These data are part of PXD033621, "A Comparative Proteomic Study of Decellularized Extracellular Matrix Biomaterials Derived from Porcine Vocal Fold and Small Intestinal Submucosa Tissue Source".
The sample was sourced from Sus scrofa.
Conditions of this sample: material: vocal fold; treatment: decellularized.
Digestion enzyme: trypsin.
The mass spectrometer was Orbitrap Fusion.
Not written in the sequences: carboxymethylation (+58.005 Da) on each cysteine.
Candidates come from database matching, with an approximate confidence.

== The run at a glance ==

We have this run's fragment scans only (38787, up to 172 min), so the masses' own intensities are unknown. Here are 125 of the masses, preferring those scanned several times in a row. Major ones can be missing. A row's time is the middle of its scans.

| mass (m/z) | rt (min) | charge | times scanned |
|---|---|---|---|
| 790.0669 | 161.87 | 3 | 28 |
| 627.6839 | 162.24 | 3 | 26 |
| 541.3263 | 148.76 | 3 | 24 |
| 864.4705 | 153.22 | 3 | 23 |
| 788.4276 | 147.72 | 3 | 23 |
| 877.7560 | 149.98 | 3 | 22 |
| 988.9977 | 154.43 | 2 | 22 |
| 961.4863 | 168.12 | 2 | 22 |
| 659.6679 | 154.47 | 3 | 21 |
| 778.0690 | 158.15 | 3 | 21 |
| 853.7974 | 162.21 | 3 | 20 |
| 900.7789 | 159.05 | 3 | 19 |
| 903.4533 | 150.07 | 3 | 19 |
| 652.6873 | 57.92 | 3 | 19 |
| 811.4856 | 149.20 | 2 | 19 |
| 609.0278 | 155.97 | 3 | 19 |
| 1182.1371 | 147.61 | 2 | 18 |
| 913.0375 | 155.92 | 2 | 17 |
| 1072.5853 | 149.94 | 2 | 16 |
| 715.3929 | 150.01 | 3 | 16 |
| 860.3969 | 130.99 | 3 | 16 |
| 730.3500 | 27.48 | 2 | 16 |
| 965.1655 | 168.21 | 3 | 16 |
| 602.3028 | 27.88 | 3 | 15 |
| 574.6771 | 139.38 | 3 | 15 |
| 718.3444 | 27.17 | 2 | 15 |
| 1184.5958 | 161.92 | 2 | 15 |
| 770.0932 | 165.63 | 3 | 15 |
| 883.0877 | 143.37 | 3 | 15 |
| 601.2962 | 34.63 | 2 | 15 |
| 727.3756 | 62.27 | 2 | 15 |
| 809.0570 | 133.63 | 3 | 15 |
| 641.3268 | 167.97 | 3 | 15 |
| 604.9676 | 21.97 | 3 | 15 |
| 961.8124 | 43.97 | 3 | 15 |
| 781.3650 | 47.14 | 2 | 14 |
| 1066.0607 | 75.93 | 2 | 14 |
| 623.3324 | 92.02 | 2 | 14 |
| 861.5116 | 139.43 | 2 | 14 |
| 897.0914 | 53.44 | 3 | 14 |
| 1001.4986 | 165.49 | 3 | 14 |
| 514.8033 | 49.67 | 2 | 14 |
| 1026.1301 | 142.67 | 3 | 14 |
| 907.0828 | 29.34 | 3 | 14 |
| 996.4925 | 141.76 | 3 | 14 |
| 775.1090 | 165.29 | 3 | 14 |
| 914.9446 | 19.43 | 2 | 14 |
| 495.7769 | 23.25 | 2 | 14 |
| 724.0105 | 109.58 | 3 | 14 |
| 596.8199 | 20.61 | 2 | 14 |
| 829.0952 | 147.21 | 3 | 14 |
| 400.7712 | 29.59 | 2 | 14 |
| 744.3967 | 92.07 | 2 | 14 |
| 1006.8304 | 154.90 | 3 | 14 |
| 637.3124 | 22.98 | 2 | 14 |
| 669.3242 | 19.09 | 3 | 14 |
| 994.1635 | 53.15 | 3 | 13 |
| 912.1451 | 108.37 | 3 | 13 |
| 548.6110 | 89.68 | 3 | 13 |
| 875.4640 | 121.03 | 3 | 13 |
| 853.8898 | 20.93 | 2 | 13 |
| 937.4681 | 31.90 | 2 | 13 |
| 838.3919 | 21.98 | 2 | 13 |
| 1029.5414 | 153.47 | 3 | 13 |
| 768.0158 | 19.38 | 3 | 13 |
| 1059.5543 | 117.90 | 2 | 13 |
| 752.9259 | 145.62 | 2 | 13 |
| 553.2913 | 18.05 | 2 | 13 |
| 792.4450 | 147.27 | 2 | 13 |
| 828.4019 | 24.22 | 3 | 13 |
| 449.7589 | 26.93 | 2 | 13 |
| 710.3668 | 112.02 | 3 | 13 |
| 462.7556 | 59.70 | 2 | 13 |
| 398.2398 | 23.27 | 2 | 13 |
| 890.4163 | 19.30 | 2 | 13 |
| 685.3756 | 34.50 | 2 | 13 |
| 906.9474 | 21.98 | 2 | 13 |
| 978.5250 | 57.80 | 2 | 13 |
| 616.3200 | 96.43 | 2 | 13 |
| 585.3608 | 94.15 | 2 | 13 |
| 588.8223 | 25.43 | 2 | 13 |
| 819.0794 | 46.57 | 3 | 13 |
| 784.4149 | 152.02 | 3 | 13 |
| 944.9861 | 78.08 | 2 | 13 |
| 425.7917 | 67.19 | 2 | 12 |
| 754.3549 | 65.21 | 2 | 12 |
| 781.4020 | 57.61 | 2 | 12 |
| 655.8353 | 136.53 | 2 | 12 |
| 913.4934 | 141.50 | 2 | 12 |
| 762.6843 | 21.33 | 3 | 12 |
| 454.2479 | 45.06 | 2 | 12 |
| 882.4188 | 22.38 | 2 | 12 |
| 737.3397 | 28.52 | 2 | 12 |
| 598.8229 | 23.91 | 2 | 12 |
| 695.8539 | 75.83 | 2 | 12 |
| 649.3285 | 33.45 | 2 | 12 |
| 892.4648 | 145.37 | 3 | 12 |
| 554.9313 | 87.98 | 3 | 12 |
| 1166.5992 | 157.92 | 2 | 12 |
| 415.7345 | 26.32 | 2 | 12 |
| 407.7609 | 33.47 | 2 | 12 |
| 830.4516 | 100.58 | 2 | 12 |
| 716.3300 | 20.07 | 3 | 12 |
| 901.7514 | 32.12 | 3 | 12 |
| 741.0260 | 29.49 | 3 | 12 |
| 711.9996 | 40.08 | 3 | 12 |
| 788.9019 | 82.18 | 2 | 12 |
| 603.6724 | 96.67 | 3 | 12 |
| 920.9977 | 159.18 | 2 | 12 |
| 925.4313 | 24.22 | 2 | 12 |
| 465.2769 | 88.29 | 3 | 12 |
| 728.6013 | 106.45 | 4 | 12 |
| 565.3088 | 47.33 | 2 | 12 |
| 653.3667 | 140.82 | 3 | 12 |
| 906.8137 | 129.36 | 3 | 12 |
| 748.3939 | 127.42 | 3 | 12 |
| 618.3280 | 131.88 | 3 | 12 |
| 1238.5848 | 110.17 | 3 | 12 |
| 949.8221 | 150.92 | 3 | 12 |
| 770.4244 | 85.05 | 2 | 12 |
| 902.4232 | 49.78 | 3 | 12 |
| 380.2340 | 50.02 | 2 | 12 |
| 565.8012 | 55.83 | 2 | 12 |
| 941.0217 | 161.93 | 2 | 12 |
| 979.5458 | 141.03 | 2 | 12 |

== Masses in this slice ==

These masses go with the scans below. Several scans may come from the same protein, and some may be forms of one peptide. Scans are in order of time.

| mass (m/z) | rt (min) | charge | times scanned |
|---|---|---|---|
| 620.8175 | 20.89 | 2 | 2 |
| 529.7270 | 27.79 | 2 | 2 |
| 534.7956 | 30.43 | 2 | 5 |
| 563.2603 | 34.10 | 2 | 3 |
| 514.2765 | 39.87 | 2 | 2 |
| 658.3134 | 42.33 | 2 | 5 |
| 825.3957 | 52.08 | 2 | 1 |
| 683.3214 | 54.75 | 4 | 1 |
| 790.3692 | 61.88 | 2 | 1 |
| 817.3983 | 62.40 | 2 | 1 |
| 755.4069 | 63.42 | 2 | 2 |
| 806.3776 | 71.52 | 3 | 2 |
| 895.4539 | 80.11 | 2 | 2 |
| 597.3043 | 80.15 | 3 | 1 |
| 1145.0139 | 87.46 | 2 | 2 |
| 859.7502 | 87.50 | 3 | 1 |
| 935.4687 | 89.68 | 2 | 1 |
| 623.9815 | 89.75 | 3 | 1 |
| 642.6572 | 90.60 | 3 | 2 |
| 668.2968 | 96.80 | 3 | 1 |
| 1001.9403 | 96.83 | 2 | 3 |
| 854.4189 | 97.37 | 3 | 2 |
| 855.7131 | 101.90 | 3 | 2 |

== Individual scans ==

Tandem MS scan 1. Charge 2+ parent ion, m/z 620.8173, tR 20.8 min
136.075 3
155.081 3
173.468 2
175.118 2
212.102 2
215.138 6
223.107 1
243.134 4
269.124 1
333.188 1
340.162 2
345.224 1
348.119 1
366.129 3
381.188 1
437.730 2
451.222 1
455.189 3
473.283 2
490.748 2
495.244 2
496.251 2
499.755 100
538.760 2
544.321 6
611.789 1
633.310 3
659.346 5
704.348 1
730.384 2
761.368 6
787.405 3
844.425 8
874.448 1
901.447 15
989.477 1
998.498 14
Match: LEPGGGADAQAVR
Confidence: 99%
Also possible: none
From: Filamin-C isoform b (A0A480U5F8)
Fragment assignments: y11²⁺ (499.76), y10 (901.45), y11 (998.50), y9 (844.43), a2 (215.14), y5 (544.32), y6 (659.35), b2 (243.13), PGGGAD internal (455.19), PG internal (155.08), y8 (787.41), y1 (175.12), y7 (730.38), PGGGA internal (340.16), y11-H2O²⁺ (490.75), PGG internal (212.10), y4 (473.28), y3 (345.22), PGGG internal (269.12)

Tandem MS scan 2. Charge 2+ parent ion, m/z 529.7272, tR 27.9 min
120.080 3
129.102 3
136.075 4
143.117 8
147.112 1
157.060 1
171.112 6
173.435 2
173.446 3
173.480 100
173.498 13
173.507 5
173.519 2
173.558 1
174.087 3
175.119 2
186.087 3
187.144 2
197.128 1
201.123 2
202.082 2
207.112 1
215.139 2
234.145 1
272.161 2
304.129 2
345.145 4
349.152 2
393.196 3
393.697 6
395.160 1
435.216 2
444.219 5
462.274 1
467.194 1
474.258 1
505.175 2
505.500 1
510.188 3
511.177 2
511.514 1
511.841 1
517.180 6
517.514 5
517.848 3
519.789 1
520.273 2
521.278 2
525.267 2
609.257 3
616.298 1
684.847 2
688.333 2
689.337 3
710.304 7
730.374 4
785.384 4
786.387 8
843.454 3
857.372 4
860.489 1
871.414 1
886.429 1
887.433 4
Match: NSFTVDCSK
Confidence: 90%
Also possible: none
From: Filamin-C isoform b (A0A480U5F8)
Fragment assignments: y6 (710.30), y7 (857.37), y1-H2O (129.10), y4 (510.19), imm(F) (120.08), a2 (174.09), y5 (609.26), b2 (202.08), b3 (349.15), y1 (147.11), y3 (395.16), y2 (234.15)

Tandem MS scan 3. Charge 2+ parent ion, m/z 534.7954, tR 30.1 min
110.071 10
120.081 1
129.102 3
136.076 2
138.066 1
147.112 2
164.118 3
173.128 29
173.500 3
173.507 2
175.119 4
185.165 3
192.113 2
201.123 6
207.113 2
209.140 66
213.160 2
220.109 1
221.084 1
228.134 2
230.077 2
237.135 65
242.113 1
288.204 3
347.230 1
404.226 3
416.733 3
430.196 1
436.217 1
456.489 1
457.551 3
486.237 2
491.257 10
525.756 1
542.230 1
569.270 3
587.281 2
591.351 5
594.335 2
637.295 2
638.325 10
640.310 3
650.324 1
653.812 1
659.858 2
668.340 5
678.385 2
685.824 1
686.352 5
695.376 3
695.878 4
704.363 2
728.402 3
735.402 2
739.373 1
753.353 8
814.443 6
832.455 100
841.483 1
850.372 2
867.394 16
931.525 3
Match: HVPGSPFTVK
Confidence: 99%
Also possible: none
From: Filamin-C isoform b (A0A480U5F8)
Fragment assignments: y8 (832.46), a2 (209.14), b2 (237.14), imm(H) (110.07), y8-H2O (814.44), y5 (591.35), y1-H2O (129.10), y8²⁺ (416.73), y9 (931.53), PGSPFT internal (587.28), y1 (147.11), y7 (735.40), y6 (678.39), PGSPF internal (486.24), imm(F) (120.08), y3 (347.23), PGS internal (242.11)
Likely interfering peptide: SLNDFSTQR [z=2] - y1 (175.12), b2 (201.12), y3 (404.23), b4 (430.20), y4 (491.26), y5 (638.33), y6 (753.35), y7 (867.39)

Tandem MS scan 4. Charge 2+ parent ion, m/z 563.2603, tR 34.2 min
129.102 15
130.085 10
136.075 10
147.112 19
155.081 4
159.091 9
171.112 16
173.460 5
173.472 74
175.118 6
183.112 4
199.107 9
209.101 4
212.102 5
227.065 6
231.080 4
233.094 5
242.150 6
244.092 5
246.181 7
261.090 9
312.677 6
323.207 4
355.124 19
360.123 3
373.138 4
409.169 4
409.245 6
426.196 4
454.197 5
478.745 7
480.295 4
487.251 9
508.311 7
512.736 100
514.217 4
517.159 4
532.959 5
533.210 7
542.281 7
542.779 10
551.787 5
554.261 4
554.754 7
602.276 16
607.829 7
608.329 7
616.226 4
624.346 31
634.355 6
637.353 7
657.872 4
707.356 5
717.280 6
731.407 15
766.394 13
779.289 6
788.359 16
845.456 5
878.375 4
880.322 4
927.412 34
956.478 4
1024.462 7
Match: TPCEEVYVK
Confidence: 99%
Also possible: none
From: Filamin-C isoform b (A0A480U5F8)
Fragment assignments: y8²⁺ (512.74), y7 (927.41), y1 (147.11), a2 (171.11), y1-H2O (129.10), y6 (766.39), imm(Y) (136.08), y1-NH3 (130.09), b2 (199.11), y8 (1024.46), y5 (637.35), precursor-NH3²⁺ (554.75), y2 (246.18), y4 (508.31), y3 (409.25), PCEEVY internal (779.29), b6 (717.28), precursor-H2O²⁺ (554.26), PCEE internal (517.16), PCEEV internal (616.23), b3 (360.12)

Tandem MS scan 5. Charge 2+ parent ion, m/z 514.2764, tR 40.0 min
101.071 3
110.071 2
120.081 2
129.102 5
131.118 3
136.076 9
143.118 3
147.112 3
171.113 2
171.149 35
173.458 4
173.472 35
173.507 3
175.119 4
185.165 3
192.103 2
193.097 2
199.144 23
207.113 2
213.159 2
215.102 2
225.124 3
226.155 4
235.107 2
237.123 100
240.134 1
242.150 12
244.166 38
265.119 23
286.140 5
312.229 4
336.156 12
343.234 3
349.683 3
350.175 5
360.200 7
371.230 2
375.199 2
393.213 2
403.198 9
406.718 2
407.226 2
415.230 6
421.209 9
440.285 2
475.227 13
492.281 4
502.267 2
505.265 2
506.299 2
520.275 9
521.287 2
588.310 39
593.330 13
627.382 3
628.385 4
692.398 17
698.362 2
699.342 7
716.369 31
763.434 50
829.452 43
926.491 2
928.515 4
Match: TYAVSYVPK
Confidence: 99%
Also possible: none
From: Filamin-C isoform b (A0A480U5F8)
Fragment assignments: a2 (237.12), y7 (763.43), y2 (244.17), b2 (265.12), y6 (692.40), y5 (593.33), b3 (336.16), imm(Y) (136.08), YAVS internal (421.21), y1-H2O (129.10), y2-H2O (226.16), y3 (343.23), AV-CO internal (143.12), y1 (147.11), YA internal (235.11), YA-CO internal (207.11), AV internal (171.11), y8 (926.49), y4 (506.30)
Likely interfering peptide: VVLQIDNAR [z=2] - y1 (175.12), b2 (199.14), b3 (312.23), y3 (360.20), b4 (440.29), y4 (475.23), y5 (588.31), y6 (716.37), y7 (829.45), y8 (928.52)

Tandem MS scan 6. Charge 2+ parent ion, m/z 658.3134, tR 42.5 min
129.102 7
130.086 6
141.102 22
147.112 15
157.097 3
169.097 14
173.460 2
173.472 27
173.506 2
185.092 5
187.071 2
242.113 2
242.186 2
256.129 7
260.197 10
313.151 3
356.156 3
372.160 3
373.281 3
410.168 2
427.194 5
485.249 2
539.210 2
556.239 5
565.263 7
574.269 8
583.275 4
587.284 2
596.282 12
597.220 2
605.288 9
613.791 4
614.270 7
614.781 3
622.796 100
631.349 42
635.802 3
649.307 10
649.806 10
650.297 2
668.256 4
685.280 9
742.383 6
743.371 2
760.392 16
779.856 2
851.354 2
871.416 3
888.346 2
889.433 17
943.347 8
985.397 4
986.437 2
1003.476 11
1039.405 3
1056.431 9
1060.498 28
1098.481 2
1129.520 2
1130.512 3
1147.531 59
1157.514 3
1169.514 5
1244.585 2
Match: APSGNEEPCLLK
Confidence: 99%
Also possible: none
From: Filamin-C isoform b (A0A480U5F8)
Fragment assignments: y11²⁺ (622.80), y10 (1147.53), y5 (631.35), y9 (1060.50), a2 (141.10), y7 (889.43), y6 (760.39), y1 (147.11), b2 (169.10), y8 (1003.48), precursor-NH3²⁺ (649.81), precursor-H2O²⁺ (649.31), y2 (260.20), b10 (1056.43), b7 (685.28), y10²⁺ (574.27), b9 (943.35), y10-H2O²⁺ (565.26), y1-H2O (129.10), b3 (256.13), y6-H2O (742.38), y1-NH3 (130.09), b6 (556.24), b11 (1169.51), b5 (427.19), PS internal (185.09), y11-H2O²⁺ (613.79), b7-NH3 (668.26), PCL internal (372.16), b4 (313.15), y3 (373.28), PSGN internal (356.16), y10-NH3 (1130.51), PS-CO internal (157.10), b10-NH3 (1039.41), y7-H2O (871.42), y11 (1244.59), b5-NH3 (410.17), b6-NH3 (539.21), PSG internal (242.11), y10-H2O (1129.52), y6-NH3 (743.37), y2-H2O (242.19)

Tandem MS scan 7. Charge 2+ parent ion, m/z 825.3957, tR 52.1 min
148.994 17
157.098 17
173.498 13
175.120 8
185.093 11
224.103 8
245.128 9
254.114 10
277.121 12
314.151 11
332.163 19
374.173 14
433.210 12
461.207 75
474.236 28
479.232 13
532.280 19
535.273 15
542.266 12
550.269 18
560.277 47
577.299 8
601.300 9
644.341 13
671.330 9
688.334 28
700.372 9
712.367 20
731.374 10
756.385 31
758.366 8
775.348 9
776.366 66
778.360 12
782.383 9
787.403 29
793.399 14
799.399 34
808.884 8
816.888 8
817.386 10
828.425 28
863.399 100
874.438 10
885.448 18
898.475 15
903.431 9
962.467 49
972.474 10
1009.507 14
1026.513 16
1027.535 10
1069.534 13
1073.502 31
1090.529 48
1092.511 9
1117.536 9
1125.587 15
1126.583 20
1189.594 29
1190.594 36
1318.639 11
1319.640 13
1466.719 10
Match: SPFEVQVSPEAGM(+15.99)QK
Confidence: 99%
Also possible: none
From: Filamin-C isoform b (A0A480U5F8)
Fragment assignments: y8 (863.40), b4 (461.21), y7 (776.37), y9 (962.47), y10 (1090.53), b5 (560.28), y11 isotope (1190.59), y8-CH4SO (799.40), y10-NH3 (1073.50), y11 (1189.59), b7 (787.40), b6 (688.33), y7-CH4SO (712.37), b3 (332.16), a5 (532.28), y5 (550.27), a2 (157.10), y9-CH4SO (898.48), PFE internal (374.17), precursor-CH4SO²⁺ (793.40), y12 isotope (1319.64), y4 (479.23), FE internal (277.12), b5-H2O (542.27), a4 (433.21), b3-H2O (314.15), b2 (185.09), y12 (1318.64), b8 (874.44), precursor-NH3²⁺ isotope (817.39), PFEVQV internal (700.37), PF internal (245.13), PFEVQ internal (601.30), precursor-NH3²⁺ (816.89)

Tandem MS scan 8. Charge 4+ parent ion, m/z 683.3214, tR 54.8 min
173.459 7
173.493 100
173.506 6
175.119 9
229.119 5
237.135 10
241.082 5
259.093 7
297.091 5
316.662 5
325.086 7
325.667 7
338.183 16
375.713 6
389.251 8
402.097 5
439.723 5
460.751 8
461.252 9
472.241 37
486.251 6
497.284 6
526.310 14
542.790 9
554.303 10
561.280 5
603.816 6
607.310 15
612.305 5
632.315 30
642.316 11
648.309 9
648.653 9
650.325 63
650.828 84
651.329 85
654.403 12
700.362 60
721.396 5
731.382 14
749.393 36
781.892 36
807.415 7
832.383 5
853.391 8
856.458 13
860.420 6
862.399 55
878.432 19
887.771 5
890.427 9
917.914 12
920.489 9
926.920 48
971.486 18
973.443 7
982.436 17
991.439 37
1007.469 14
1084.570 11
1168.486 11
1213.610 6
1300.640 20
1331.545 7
Match: VHTPSGAVEECYVSELDSDKHTIR
Confidence: 98%
Also possible: none
From: Filamin-C isoform b (A0A480U5F8)
Fragment assignments: y11²⁺ isotope (651.33), y11²⁺ (650.83), b7 (650.33), y12²⁺ (700.36), y14²⁺ (862.40), y15²⁺ (926.92), y16²⁺ (991.44), y13²⁺ (781.89), b8 (749.39), b7-H2O (632.32), y11 (1300.64), b9 (878.43), y8 (971.49), y16-H2O²⁺ (982.44), b3 (338.18), y10²⁺ (607.31), b8-H2O (731.38), b10 (1007.47), y4 (526.31), y7 (856.46), y5 (654.40), y15-H2O²⁺ (917.91), y11-NH3²⁺ (642.32), b11 (1168.49), y9 (1084.57), b2 (237.14), y9²⁺ (542.79), y1 (175.12), y14-H2O²⁺ (853.39), y3 (389.25), EE internal (259.09), b7²⁺ (325.67), b12 (1331.55), CY internal (325.09), b9-H2O (860.42), y8²⁺ (486.25), y10 (1213.61), b6-H2O (561.28), b7-H2O²⁺ (316.66), CY-CO internal (297.09), EE-H2O internal (241.08), b9²⁺ (439.72), VE internal (229.12), a8 (721.40)

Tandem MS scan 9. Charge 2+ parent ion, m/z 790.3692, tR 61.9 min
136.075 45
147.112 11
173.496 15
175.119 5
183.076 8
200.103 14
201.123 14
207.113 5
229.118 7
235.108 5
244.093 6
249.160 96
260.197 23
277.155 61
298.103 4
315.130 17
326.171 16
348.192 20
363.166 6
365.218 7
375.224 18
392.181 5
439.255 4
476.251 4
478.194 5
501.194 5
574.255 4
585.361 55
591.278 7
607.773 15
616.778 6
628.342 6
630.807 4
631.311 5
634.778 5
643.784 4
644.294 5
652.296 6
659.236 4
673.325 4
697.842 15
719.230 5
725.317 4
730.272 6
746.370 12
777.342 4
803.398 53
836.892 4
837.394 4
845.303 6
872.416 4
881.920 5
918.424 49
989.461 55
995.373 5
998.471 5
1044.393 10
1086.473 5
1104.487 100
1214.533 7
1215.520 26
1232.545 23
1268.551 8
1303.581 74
Match: LYAQDADGCPIDIK
Confidence: 99%
Also possible: none
From: Filamin-C isoform b (A0A480U5F8)
Fragment assignments: y10 (1104.49), a2 (249.16), y12 (1303.58), b2 (277.16), y5 (585.36), y9 (989.46), y7 (803.40), y8 (918.42), imm(Y) (136.08), y11-NH3 (1215.52), y11 (1232.55), y2 (260.20), b3 (348.19), y3 (375.22), AQD internal (315.13), PID internal (326.17), y11-H2O²⁺ (607.77), ID-CO internal (201.12), AQ internal (200.10), y6 (746.37), y1 (147.11), b5 (591.28), ID internal (229.12), y11-H2O (1214.53), QD internal (244.09), YAQ internal (363.17), y12²⁺ (652.30), y11²⁺ (616.78), YA-CO internal (207.11), YAQD internal (478.19), y10-H2O (1086.47), b9 (995.37), YA internal (235.11), y12-NH3²⁺ (643.78), b4 (476.25), PIDI internal (439.26), y13-NH3²⁺ (725.32), b5-NH3 (574.26), b7 (777.34)

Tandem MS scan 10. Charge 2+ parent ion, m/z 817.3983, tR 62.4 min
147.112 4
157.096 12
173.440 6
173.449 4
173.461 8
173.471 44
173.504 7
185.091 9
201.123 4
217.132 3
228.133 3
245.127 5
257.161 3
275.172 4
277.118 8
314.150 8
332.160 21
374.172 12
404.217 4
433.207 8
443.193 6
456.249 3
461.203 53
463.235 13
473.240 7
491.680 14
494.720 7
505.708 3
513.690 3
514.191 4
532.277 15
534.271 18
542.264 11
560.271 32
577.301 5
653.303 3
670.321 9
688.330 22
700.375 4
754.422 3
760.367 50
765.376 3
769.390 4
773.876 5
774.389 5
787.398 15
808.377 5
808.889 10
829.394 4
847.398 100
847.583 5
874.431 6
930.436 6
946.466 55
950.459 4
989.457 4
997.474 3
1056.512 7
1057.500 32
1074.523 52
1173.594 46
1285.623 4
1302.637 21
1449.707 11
Relative to scan 7, this peptide measures about 15.99 Da lighter. Shared peaks include scan 7's b2, b3, b4, b5, b6, b7 and b8. Shifted by that mass: that scan's y4 to 463.24, y5 to 534.27, y7 to 760.37, y8 to 847.40, y9 to 946.47.
Match: SPFEVQVSPEAGMQK
Confidence: 99%
Also possible: none
From: Filamin-C isoform b (A0A480U5F8)
Fragment assignments: y8 (847.40), y9 (946.47), b4 (461.20), y10 (1074.52), y7 (760.37), y11 (1173.59), b5 (560.27), y10-NH3 (1057.50), b6 (688.33), b3 (332.16), y12 (1302.64), y5 (534.27), b7 (787.40), a5 (532.28), y4 (463.24), a2 (157.10), PFE internal (374.17), y13 (1449.71), b5-H2O (542.26), precursor-NH3²⁺ (808.89), b6-H2O (670.32), b2 (185.09), a4 (433.21), FE internal (277.12), b3-H2O (314.15), PFEV internal (473.24), y10-H2O (1056.51), b8 (874.43), b4-H2O (443.19), PF internal (245.13), y14²⁺ (773.88), y2 (275.17), b7-H2O (769.39), y8-H2O (829.39), y1 (147.11), PF-CO internal (217.13), VQ internal (228.13), y2-H2O (257.16), y14-NH3²⁺ (765.38)

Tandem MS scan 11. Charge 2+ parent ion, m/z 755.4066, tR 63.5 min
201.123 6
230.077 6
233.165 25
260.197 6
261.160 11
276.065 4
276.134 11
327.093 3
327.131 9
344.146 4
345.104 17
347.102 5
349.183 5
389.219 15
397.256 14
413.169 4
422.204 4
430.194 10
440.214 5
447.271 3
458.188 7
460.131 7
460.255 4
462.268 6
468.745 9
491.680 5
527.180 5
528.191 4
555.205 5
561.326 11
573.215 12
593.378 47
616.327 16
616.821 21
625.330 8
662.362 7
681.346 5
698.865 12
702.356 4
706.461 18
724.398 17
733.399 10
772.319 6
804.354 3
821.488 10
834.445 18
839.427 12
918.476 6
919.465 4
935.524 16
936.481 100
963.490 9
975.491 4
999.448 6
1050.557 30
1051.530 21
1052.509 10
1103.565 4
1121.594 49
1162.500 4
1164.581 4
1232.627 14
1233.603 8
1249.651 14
Match: IFQADNDLPVHLK
Confidence: 99%
Also possible: none
From: Cytochrome c oxidase subunit 7A1, mitochondrial (COX7A1, Q8SPJ9)
Fragment assignments: y10 (1121.59), y5 (593.38), y9 (1050.56), a2 (233.17), y11-NH3²⁺ (616.82), y6 (706.46), DND internal (345.10), y11-H2O²⁺ (616.33), y8 (935.52), b3 (389.22), y3 (397.26), y11 (1249.65), y12²⁺ (698.87), b2 (261.16), FQ internal (276.13), y7 (821.49), y11²⁺ (625.33), DNDL internal (458.19), y2 (260.20), DN internal (230.08), NDLP internal (440.21), b4 (460.26), LPVH internal (447.27), b7 (804.35)

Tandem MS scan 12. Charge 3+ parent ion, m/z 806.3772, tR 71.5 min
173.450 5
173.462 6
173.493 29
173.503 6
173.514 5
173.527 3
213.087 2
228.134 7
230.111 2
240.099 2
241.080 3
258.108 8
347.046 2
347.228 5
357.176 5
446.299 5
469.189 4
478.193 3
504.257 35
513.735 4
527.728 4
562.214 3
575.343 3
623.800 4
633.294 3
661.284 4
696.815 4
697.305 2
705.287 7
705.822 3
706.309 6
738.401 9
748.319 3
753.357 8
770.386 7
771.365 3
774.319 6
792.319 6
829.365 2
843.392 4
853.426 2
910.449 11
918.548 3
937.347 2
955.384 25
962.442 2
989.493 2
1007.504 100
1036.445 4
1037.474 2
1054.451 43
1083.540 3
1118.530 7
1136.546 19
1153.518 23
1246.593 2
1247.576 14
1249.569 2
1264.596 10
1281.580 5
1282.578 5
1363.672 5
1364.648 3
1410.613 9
Match: KDGSCGVSYVVQEPGDYEVSIK
Confidence: 99%
Also possible: none
From: Filamin-C isoform b (A0A480U5F8)
Fragment assignments: y9 (1007.50), b10 (1054.45), y9²⁺ (504.26), b9 (955.38), b11 (1153.52), y10 (1136.55), y11-NH3 (1247.58), y8 (910.45), y11 (1264.60), y6 (738.40), b13 (1410.61), QE internal (258.11), VQ internal (228.13), b7 (705.29), y10-H2O (1118.53), b8 (792.32), b8-H2O (774.32), VQE internal (357.18), b12 isotope (1282.58), y3 (347.23), y4 (446.30), y12 (1363.67), b12 (1281.58), b13-H2O²⁺ (696.82), y11-H2O²⁺ (623.80), b10²⁺ (527.73), PGDYEV internal (661.28), b10-H2O (1036.45), b9-H2O²⁺ (469.19), b13²⁺ (705.82), y5 (575.34), b9²⁺ (478.19), PGDYE internal (562.21), y9-H2O (989.49), QE-H2O internal (240.10), b13-NH3²⁺ (697.31), y7 (853.43), QE-CO internal (230.11), y11-H2O (1246.59)

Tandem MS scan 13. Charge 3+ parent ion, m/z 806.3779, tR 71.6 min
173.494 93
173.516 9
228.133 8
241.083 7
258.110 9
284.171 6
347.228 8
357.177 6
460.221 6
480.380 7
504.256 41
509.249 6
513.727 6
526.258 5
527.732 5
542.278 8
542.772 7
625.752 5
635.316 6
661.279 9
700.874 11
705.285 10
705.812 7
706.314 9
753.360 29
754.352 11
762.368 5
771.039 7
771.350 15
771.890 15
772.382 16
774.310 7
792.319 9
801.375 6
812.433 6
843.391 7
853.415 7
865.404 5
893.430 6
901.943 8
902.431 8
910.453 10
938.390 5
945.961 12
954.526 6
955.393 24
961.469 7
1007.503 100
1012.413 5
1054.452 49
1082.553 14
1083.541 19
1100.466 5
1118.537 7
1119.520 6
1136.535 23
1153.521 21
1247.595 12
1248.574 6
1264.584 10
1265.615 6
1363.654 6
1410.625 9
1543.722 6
Same precursor as scan 12 and at about the same time. Recurring here: scan 12's y3, y7, y8, y9, y9²⁺, y10, y11 and y12.
Match: KDGSCGVSYVVQEPGDYEVSIK
Confidence: 90%
Also possible: none
From: Filamin-C isoform b (A0A480U5F8)
Fragment assignments: y9 (1007.50), b10 (1054.45), y9²⁺ (504.26), b9 (955.39), y10 (1136.54), b11 (1153.52), y11-NH3 (1247.60), b14²⁺ (754.35), y11 (1264.58), y8 (910.45), b7 (705.29), b13 (1410.63), QE internal (258.11), b8 (792.32), b13²⁺ isotope (706.31), PGDYEV internal (661.28), VQ internal (228.13), y3 (347.23), y7 (853.42), b8-H2O (774.31), b13²⁺ (705.81), y10-H2O (1118.54), y8-NH3 (893.43), y12 (1363.65), VQE internal (357.18), y10-NH3 (1119.52), b10²⁺ (527.73)

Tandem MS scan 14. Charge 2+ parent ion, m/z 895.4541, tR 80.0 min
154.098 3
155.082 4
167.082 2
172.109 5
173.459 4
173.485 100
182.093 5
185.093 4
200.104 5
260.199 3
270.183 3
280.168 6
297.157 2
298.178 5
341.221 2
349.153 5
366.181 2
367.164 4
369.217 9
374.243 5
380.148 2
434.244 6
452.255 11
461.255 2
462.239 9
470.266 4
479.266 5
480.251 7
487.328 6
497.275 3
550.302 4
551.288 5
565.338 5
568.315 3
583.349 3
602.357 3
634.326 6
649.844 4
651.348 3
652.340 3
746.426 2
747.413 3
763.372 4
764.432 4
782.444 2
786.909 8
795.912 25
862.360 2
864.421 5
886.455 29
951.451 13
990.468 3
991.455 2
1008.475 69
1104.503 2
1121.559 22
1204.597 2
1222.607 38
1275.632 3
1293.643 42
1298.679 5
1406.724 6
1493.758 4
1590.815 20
Match: QAPSIATIGSTCDLNLK
Confidence: 99%
Also possible: none
From: Filamin-C isoform b (A0A480U5F8)
Fragment assignments: y9 (1008.48), y12 (1293.64), y11 (1222.61), precursor-H2O²⁺ (886.46), y15²⁺ (795.91), y10 (1121.56), y15 (1590.82), y8 (951.45), APSI internal (369.22), y15-H2O²⁺ (786.91), b5-NH3 (480.25), PSI-H2O internal (280.17), y4 (487.33), y13 (1406.72), b2-H2O (182.09), y7 (864.42), b2 (200.10), y3 (374.24), a2 (172.11), PSI internal (298.18), b6-NH3 (551.29), b5-H2O (479.27), y14 (1493.76), PSIAT internal (470.27), y6 (763.37), PS internal (185.09), b8-H2O (764.43), b6-H2O (550.30), b4-NH3 (367.16), y12-H2O (1275.63), b7-NH3 (652.34), b5 (497.28), y2 (260.20), y9-H2O (990.47), PSIATI internal (583.35), b7-H2O (651.35), b6 (568.32), y5 (602.36), LNL internal (341.22), PS-H2O internal (167.08), y11-H2O (1204.60), b4-H2O (366.18), y9-NH3 (991.46), b3 (297.16), b8 (782.44)

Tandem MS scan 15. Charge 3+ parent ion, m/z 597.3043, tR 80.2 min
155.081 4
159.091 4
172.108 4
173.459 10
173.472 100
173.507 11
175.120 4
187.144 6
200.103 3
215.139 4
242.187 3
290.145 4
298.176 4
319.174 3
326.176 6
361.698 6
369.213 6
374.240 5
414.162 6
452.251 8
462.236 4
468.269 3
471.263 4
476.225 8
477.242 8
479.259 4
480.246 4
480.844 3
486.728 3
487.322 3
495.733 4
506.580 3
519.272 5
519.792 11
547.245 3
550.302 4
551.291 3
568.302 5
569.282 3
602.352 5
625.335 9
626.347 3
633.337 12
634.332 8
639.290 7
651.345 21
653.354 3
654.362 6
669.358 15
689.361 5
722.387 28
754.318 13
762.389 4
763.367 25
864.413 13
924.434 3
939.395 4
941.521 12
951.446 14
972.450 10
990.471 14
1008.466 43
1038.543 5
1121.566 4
The same neutral mass as scan 14, in a different charge state and at about the same time. The peaks in common include scan 14's b2, y3, y4, y5, y6, y7, y8 and y9.
Match: QAPSIATIGSTCDLNLK
Confidence: 99%
Also possible: none
From: Filamin-C isoform b (A0A480U5F8)
Fragment assignments: y9 (1008.47), y6 (763.37), b7-H2O (651.35), b7 (669.36), y8 (951.45), y7 (864.41), y8²⁺ (476.23), APSI internal (369.21), y3 (374.24), y5 (602.35), b6-H2O (550.30), b5-NH3 (480.25), b5-H2O (479.26), y9-H2O²⁺ (495.73), PSI internal (298.18), a2 (172.11), y2-H2O (242.19), y4 (487.32), b2 (200.10)

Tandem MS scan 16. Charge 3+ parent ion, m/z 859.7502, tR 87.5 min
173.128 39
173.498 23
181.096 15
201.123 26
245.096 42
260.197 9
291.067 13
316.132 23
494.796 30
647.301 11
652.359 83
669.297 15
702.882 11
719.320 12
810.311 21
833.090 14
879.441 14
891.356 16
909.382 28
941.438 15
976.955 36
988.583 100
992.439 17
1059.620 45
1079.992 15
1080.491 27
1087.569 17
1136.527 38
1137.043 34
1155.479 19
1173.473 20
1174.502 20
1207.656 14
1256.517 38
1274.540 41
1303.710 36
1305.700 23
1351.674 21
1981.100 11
Match: ECPEGHVVTYTPM(+15.99)APGNYLIAIK
Confidence: 90%
Also possible: none
From: Filamin-C isoform b (A0A480U5F8)
Fragment assignments: y9 (988.58), y12²⁺ (652.36), y10 (1059.62), PM(+15.99) internal (245.10), b11 (1274.54), VT-CO internal (173.13), b11-H2O (1256.52), y12 (1303.71), y9²⁺ (494.80), b8 (909.38), VT internal (201.12), PM(+15.99)A internal (316.13), b7 (810.31), b10-H2O (1155.48), b2 (291.07), y13²⁺ (702.88), y2 (260.20)

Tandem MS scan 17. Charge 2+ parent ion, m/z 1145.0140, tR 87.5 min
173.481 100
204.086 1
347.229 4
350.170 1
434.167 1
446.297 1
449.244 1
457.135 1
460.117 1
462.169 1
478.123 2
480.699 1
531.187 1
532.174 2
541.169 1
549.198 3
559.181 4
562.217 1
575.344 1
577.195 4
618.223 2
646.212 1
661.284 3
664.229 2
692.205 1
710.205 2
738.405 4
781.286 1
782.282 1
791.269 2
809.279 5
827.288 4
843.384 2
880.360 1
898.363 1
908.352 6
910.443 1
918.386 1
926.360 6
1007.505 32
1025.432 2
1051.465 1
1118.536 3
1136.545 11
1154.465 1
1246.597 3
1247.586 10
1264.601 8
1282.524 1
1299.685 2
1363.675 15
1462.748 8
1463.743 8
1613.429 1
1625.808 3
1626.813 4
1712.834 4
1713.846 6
Compared with scan 12, this peptide measures about 128.10 Da lighter. Recurring here: scan 12's y4, y5, y6, y8, y9, y10, y11 and y12. Moved by the same mass: that scan's b7 to 577.20 (b6 here), b8 to 664.23 (b7 here), b9 to 827.29 (b8 here), b10 to 926.36 (b9 here), b11 to 1025.43 (b10 here).
Match: DGSCGVSYVVQEPGDYEVSIK
Confidence: 99%
Also possible: none
From: Filamin-C isoform b (A0A480U5F8)
Fragment assignments: y9 (1007.51), y12 (1363.68), y10 (1136.55), y11-NH3 (1247.59), y11 (1264.60), y13 isotope (1463.74), y13 (1462.75), b9-H2O (908.35), y15 isotope (1713.85), b9 (926.36), b8-H2O (809.28), y6 (738.41), y3 (347.23), y15 (1712.83), b6 (577.20), y14 isotope (1626.81), b6-H2O (559.18), b8 (827.29), y14 (1625.81), a6 (549.20), y10-H2O (1118.54), PGDYEV internal (661.28), y11-H2O (1246.60), b5 (478.12), b10 (1025.43), b7 (664.23), y4 (446.30), b7-H2O (646.21), b12 (1282.52), y8 (910.44), a9 (898.36), b5-H2O (460.12), PGDYE internal (562.22), y5 (575.34), VSY internal (350.17)

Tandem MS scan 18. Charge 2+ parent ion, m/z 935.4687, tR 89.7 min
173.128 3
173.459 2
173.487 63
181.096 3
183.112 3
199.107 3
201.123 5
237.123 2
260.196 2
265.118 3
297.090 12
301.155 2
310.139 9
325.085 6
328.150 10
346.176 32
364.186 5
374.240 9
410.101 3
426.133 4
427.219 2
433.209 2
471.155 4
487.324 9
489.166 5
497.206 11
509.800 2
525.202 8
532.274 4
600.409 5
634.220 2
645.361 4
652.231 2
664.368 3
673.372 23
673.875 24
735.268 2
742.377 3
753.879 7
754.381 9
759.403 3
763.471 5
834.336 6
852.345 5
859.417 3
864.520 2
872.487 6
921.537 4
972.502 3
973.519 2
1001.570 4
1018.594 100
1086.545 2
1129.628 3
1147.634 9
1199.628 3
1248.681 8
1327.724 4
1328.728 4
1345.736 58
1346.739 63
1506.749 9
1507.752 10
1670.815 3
Match: VTYCPTEPGTYIINIK
Confidence: 99%
Also possible: none
From: Filamin-C isoform b (A0A480U5F8)
Fragment assignments: y9 (1018.59), y12 isotope (1346.74), y12 (1345.74), b3-H2O (346.18), y12²⁺ isotope (673.88), y12²⁺ (673.37), YC-CO internal (297.09), a4 (497.21), PTE internal (328.15), y13 isotope (1507.75), y13²⁺ isotope (754.38), y13 (1506.75), PTE-H2O internal (310.14), y10 (1147.63), y4 (487.32), y3 (374.24), b4 (525.20), y11 (1248.68), y13²⁺ (753.88), YC internal (325.09), b7-H2O (834.34), CPTE internal (489.17), b3 (364.19), b2 (201.12), b7 (852.35), y6 (763.47), y5 (600.41), y12-H2O isotope (1328.73), y9-NH3 (1001.57), y12-H2O (1327.72), PGTYI internal (532.27), y8 (921.54), TYC internal (426.13), PGTYII internal (645.36), a2 (173.13), b2-H2O (183.11), PT-H2O internal (181.10), y12-H2O²⁺ (664.37), PT internal (199.11), TY internal (265.12), y10-H2O (1129.63), y9²⁺ (509.80), TY-CO internal (237.12), y7 (864.52), y2 (260.20)

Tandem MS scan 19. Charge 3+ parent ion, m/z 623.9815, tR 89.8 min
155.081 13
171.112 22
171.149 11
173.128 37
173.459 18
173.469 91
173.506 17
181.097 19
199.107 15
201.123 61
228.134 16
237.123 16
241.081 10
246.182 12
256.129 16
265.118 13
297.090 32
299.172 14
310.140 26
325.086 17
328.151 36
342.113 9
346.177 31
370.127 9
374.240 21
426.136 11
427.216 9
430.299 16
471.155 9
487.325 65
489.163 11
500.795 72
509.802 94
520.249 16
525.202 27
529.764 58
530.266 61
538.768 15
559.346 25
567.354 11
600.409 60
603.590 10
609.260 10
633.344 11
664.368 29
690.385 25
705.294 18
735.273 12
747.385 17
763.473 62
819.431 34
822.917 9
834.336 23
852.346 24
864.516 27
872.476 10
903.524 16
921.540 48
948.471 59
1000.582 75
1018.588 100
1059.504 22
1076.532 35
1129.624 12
Same neutral mass as scan 18, in a different charge state and at about the same time. Recurring here: that scan's y3, y4, y5, y6, y7, y8, y9 and y9²⁺.
Match: VTYCPTEPGTYIINIK
Confidence: 99%
Also possible: none
From: Filamin-C isoform b (A0A480U5F8)
Fragment assignments: y9 (1018.59), y9²⁺ (509.80), y9-H2O (1000.58), y9-H2O²⁺ (500.80), y4 (487.33), y6 (763.47), b2 (201.12), y5 (600.41), y8 (921.54), a2 (173.13), PTE internal (328.15), YC-CO internal (297.09), b3-H2O (346.18), y12-H2O²⁺ (664.37), y7 (864.52), b4 (525.20), PTE-H2O internal (310.14), b7 (852.35), b7-H2O (834.34), PT-CO internal (171.11), y3 (374.24), PT-H2O internal (181.10), b6-H2O (705.29), YC internal (325.09), PGT internal (256.13), TY-CO internal (237.12), IN internal (228.13), y8-H2O (903.52), PT internal (199.11), TY internal (265.12), PG internal (155.08), y10-H2O (1129.62), TYC internal (426.14), CPTE internal (489.16)

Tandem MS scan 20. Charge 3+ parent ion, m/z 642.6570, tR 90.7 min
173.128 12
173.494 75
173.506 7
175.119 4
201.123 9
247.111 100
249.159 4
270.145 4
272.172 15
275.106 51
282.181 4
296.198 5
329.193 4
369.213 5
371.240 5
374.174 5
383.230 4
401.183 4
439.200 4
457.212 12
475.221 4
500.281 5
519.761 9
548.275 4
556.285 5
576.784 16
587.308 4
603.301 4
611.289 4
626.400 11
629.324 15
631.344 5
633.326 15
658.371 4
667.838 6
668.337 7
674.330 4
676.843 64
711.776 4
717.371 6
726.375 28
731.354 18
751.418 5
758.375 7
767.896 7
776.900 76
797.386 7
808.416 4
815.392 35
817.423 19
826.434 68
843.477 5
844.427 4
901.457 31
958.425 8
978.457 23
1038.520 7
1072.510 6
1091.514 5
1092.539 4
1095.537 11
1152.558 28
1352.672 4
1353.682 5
Match: CLVTVSIGGHGLGACLGPR
Confidence: 99%
Also possible: none
From: Filamin-C isoform b (A0A480U5F8)
Fragment assignments: a2 (247.11), y16²⁺ (776.90), y17²⁺ (826.43), y14²⁺ (676.84), b2 (275.11), y9 (901.46), y15²⁺ (726.38), y12 (1152.56), y17-H2O²⁺ (817.42), y7 (731.35), y12²⁺ (576.78), y13²⁺ (633.33), y2 (272.17), b4-H2O (457.21), VT-CO internal (173.13), y11 (1095.54), VT internal (201.12), y10²⁺ (519.76), y14-H2O²⁺ isotope (668.34), y10 (1038.52), y16-H2O²⁺ (767.90), y14-H2O²⁺ (667.84), y15-H2O²⁺ (717.37), b3 (374.17), y14 isotope (1353.68), b5-H2O (556.29), y14 (1352.67), y6 (674.33), y11²⁺ (548.28), b4 (475.22), y3 (329.19), y8 (844.43), y1 (175.12)

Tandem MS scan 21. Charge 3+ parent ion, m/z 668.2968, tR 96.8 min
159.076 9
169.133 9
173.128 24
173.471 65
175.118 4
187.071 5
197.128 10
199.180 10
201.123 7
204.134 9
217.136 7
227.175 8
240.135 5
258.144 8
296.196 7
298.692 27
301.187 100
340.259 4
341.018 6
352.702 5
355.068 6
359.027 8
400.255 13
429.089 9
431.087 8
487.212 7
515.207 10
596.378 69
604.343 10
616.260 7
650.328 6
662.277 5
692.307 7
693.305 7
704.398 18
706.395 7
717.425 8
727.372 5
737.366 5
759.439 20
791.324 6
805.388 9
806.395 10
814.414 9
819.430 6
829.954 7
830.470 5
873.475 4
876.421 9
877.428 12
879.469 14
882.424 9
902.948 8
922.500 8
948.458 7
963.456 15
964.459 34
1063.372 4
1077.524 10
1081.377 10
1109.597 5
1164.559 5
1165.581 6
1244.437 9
Match: DAGDGVFECEYYPVVPGK
Confidence: 99%
Also possible: none
From: Filamin-C isoform b (A0A480U5F8)
Fragment assignments: y3 (301.19), y6 (596.38), y6²⁺ (298.69), y7 (759.44), y4 (400.26), b10 (1081.38), b6 (515.21), a2 (159.08), b11 (1244.44), y2 (204.13), y8 (922.50), PVV internal (296.20), a6 (487.21), b8 (791.32), b2 (187.07), b7 (662.28), b10-H2O (1063.37)
Likely interfering peptide: GLSLSALQDLCR [z=2] - y1 (175.12), b3 (258.14), y5 (692.31), y6 (805.39), y7 (876.42), y8 (963.46)

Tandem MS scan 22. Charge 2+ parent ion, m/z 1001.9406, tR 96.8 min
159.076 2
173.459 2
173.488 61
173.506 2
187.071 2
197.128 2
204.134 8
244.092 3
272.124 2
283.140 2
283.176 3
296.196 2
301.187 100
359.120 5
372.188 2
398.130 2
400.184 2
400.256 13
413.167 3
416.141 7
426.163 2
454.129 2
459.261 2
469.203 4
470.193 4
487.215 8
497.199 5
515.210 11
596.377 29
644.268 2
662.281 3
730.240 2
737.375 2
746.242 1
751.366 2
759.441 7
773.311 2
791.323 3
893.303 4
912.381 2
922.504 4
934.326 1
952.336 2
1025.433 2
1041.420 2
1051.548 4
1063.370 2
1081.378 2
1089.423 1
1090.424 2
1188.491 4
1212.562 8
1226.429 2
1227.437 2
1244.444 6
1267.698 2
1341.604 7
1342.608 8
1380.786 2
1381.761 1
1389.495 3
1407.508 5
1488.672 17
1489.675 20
Same neutral mass as scan 21, in a different charge state and at about the same time. Shared peaks include scan 21's b10, b11, y2, y3, y4, y6, y7 and y8.
Match: DAGDGVFECEYYPVVPGK
Confidence: 99%
Also possible: none
From: Filamin-C isoform b (A0A480U5F8)
Fragment assignments: y3 (301.19), y6 (596.38), y12 isotope (1489.68), y12 (1488.67), y4 (400.26), b6 (515.21), y10 (1212.56), a6 (487.22), y2 (204.13), y11 isotope (1342.61), b5 (416.14), y7 (759.44), y11 (1341.60), b11 (1244.44), b12 (1407.51), b6-H2O (497.20), b4 (359.12), y8 (922.50), y9 (1051.55), y3-H2O (283.18), b8 (791.32), b12-H2O (1389.50), b7 (662.28), b3 (244.09), b10 (1081.38), a2 (159.08), b2 (187.07), YPVV internal (459.26), b11-H2O isotope (1227.44), b7-H2O (644.27), b5-H2O (398.13), b8-H2O (773.31), CEY internal (454.13), PVV internal (296.20), b10-H2O (1063.37), b11-H2O (1226.43), PV internal (197.13), b9 (952.34), DGV internal (272.12), b9-H2O (934.33)

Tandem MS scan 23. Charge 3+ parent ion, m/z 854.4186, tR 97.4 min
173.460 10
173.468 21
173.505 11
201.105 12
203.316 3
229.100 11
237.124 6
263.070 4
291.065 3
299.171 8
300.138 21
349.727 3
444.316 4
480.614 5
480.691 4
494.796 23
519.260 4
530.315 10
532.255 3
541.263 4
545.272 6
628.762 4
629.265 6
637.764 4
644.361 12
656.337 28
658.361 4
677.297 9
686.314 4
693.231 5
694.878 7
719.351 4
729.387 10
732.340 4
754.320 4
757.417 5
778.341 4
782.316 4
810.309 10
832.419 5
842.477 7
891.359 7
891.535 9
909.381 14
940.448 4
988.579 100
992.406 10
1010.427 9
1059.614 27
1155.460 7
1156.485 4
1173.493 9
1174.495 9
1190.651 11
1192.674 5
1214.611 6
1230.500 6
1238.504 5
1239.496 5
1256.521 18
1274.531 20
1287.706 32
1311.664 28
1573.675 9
Compared with scan 16, the neutral mass is about 15.99 Da lighter. The peaks in common include scan 16's b2, b7, b8, b11, y9, y9²⁺ and y10. Moved by the same mass, divided by the ion's charge: scan 16's y12 to 1287.71, y12²⁺ to 644.36, y13²⁺ to 694.88.
Match: ECPEGHVVTYTPMAPGNYLIAIK
Confidence: 99%
Also possible: none
From: Filamin-C isoform b (A0A480U5F8)
Fragment assignments: y9 (988.58), y12 (1287.71), y10 (1059.61), y9²⁺ (494.80), PMA internal (300.14), b11 (1274.53), b11-H2O (1256.52), b8 (909.38), y12²⁺ (644.36), PM-CO internal (201.11), PM internal (229.10), y11 (1190.65), b7 (810.31), y10²⁺ (530.32), b9-H2O (992.41), b10 isotope (1174.50), b10 (1173.49), y8 (891.54), b14 (1573.68), b12-H2O²⁺ (677.30), b9 (1010.43), y13²⁺ (694.88), b10-H2O (1155.46), b8-H2O (891.36), PGNYL internal (545.27), b11-H2O²⁺ isotope (629.27), b6-H2O (693.23), PGNYLI internal (658.36), a7 (782.32), b14-H2O²⁺ (778.34), b11-H2O²⁺ (628.76), y4 (444.32), a2 (263.07), b11²⁺ (637.76), b2 (291.07)

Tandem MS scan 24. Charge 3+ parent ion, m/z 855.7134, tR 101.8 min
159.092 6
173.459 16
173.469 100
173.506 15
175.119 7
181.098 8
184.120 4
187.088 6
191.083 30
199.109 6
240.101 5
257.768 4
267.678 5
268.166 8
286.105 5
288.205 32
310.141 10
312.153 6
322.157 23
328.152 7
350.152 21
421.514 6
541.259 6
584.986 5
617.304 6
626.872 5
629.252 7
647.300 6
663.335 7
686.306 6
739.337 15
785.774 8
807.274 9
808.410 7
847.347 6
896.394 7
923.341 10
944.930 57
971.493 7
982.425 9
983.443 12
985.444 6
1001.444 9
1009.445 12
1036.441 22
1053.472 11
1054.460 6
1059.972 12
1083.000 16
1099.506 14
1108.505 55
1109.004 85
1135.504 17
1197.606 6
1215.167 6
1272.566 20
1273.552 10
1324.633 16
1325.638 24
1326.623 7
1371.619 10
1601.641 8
Match: YWPTEPGEYAVHVICDDEDIR
Confidence: 99%
Also possible: none
From: Filamin-C isoform b (A0A480U5F8)
Fragment assignments: y19²⁺ isotope (1109.00), y16²⁺ (944.93), y19²⁺ (1108.51), y2 (288.21), a2 (322.16), y8 (1036.44), b2 (350.15), y10 (1272.57), y9 (1135.50), y19³⁺ (739.34), y19-H2O²⁺ (1099.51), y17²⁺ (1009.45), y18²⁺ (1059.97), y7 (923.34), PTE-H2O internal (310.14), y11 (1371.62), PTE internal (328.15), y15²⁺ (896.39), y1 (175.12), y11²⁺ (686.31), y5 (647.30), imm(W) (159.09)

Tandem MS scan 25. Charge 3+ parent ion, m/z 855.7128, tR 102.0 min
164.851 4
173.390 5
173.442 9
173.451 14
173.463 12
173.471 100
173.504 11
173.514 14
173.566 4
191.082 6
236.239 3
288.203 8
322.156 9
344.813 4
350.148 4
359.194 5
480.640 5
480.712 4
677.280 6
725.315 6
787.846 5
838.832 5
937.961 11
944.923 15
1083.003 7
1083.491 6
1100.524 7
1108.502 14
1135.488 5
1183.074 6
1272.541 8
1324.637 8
The same precursor as scan 24 and at about the same time. Shared peaks include that scan's b2, y2, y9, y10, y16²⁺ and y19²⁺.
Match: YWPTEPGEYAVHVICDDEDIR
Confidence: 90%
Also possible: none
From: Filamin-C isoform b (A0A480U5F8)
Fragment assignments: y16²⁺ (944.92), y19²⁺ (1108.50), a2 (322.16), y2 (288.20), y10 (1272.54), b5 (677.28), y9 (1135.49), b2 (350.15)

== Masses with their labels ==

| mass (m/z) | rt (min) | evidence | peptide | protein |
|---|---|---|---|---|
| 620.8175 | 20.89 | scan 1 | LEPGGGADAQAVR | Filamin-C isoform b (A0A480U5F8) |
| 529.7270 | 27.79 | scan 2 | NSFTVDCSK | Filamin-C isoform b (A0A480U5F8) |
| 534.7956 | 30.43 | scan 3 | HVPGSPFTVK | Filamin-C isoform b (A0A480U5F8) |
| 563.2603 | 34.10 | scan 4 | TPCEEVYVK | Filamin-C isoform b (A0A480U5F8) |
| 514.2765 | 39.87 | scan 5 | TYAVSYVPK | Filamin-C isoform b (A0A480U5F8) |
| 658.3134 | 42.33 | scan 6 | APSGNEEPCLLK | Filamin-C isoform b (A0A480U5F8) |
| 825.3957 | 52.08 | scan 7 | SPFEVQVSPEAGM(+15.99)QK | Filamin-C isoform b (A0A480U5F8) |
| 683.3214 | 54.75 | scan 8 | VHTPSGAVEECYVSELDSDKHTIR | Filamin-C isoform b (A0A480U5F8) |
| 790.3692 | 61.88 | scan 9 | LYAQDADGCPIDIK | Filamin-C isoform b (A0A480U5F8) |
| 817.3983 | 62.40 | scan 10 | SPFEVQVSPEAGMQK | Filamin-C isoform b (A0A480U5F8) |
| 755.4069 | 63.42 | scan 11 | IFQADNDLPVHLK | COX7A1 |
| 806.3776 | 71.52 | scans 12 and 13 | KDGSCGVSYVVQEPGDYEVSIK | Filamin-C isoform b (A0A480U5F8) |
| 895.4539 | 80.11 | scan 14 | QAPSIATIGSTCDLNLK | Filamin-C isoform b (A0A480U5F8) |
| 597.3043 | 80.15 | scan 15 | QAPSIATIGSTCDLNLK | Filamin-C isoform b (A0A480U5F8) |
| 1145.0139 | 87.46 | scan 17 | DGSCGVSYVVQEPGDYEVSIK | Filamin-C isoform b (A0A480U5F8) |
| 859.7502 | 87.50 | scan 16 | ECPEGHVVTYTPM(+15.99)APGNYLIAIK | Filamin-C isoform b (A0A480U5F8) |
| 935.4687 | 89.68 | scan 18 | VTYCPTEPGTYIINIK | Filamin-C isoform b (A0A480U5F8) |
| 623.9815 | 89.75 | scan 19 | VTYCPTEPGTYIINIK | Filamin-C isoform b (A0A480U5F8) |
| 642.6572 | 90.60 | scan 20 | CLVTVSIGGHGLGACLGPR | Filamin-C isoform b (A0A480U5F8) |
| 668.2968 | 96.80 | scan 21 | DAGDGVFECEYYPVVPGK | Filamin-C isoform b (A0A480U5F8) |
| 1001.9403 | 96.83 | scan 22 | DAGDGVFECEYYPVVPGK | Filamin-C isoform b (A0A480U5F8) |
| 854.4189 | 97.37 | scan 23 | ECPEGHVVTYTPMAPGNYLIAIK | Filamin-C isoform b (A0A480U5F8) |
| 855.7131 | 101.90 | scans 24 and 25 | YWPTEPGEYAVHVICDDEDIR | Filamin-C isoform b (A0A480U5F8) |

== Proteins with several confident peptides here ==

- Scans 1, 2, 3, 4, 5, 6, 7, 8, 9, 10, 12, 13, 14, 15, 16, 17, 18, 19, 20, 21, 22, 23, 24 and 25: 17 peptides of Filamin-C isoform b (A0A480U5F8). These scans cover residues 336-344, 528-545, 560-574, 631-651, 705-718, 1016-1028, 1640-1658, 1951-1962, 2066-2081, 2086-2095, 2111-2127, 2333-2354, 2412-2435, 2522-2544, 2622-2630 and 2645-2653 of its 2693 residues.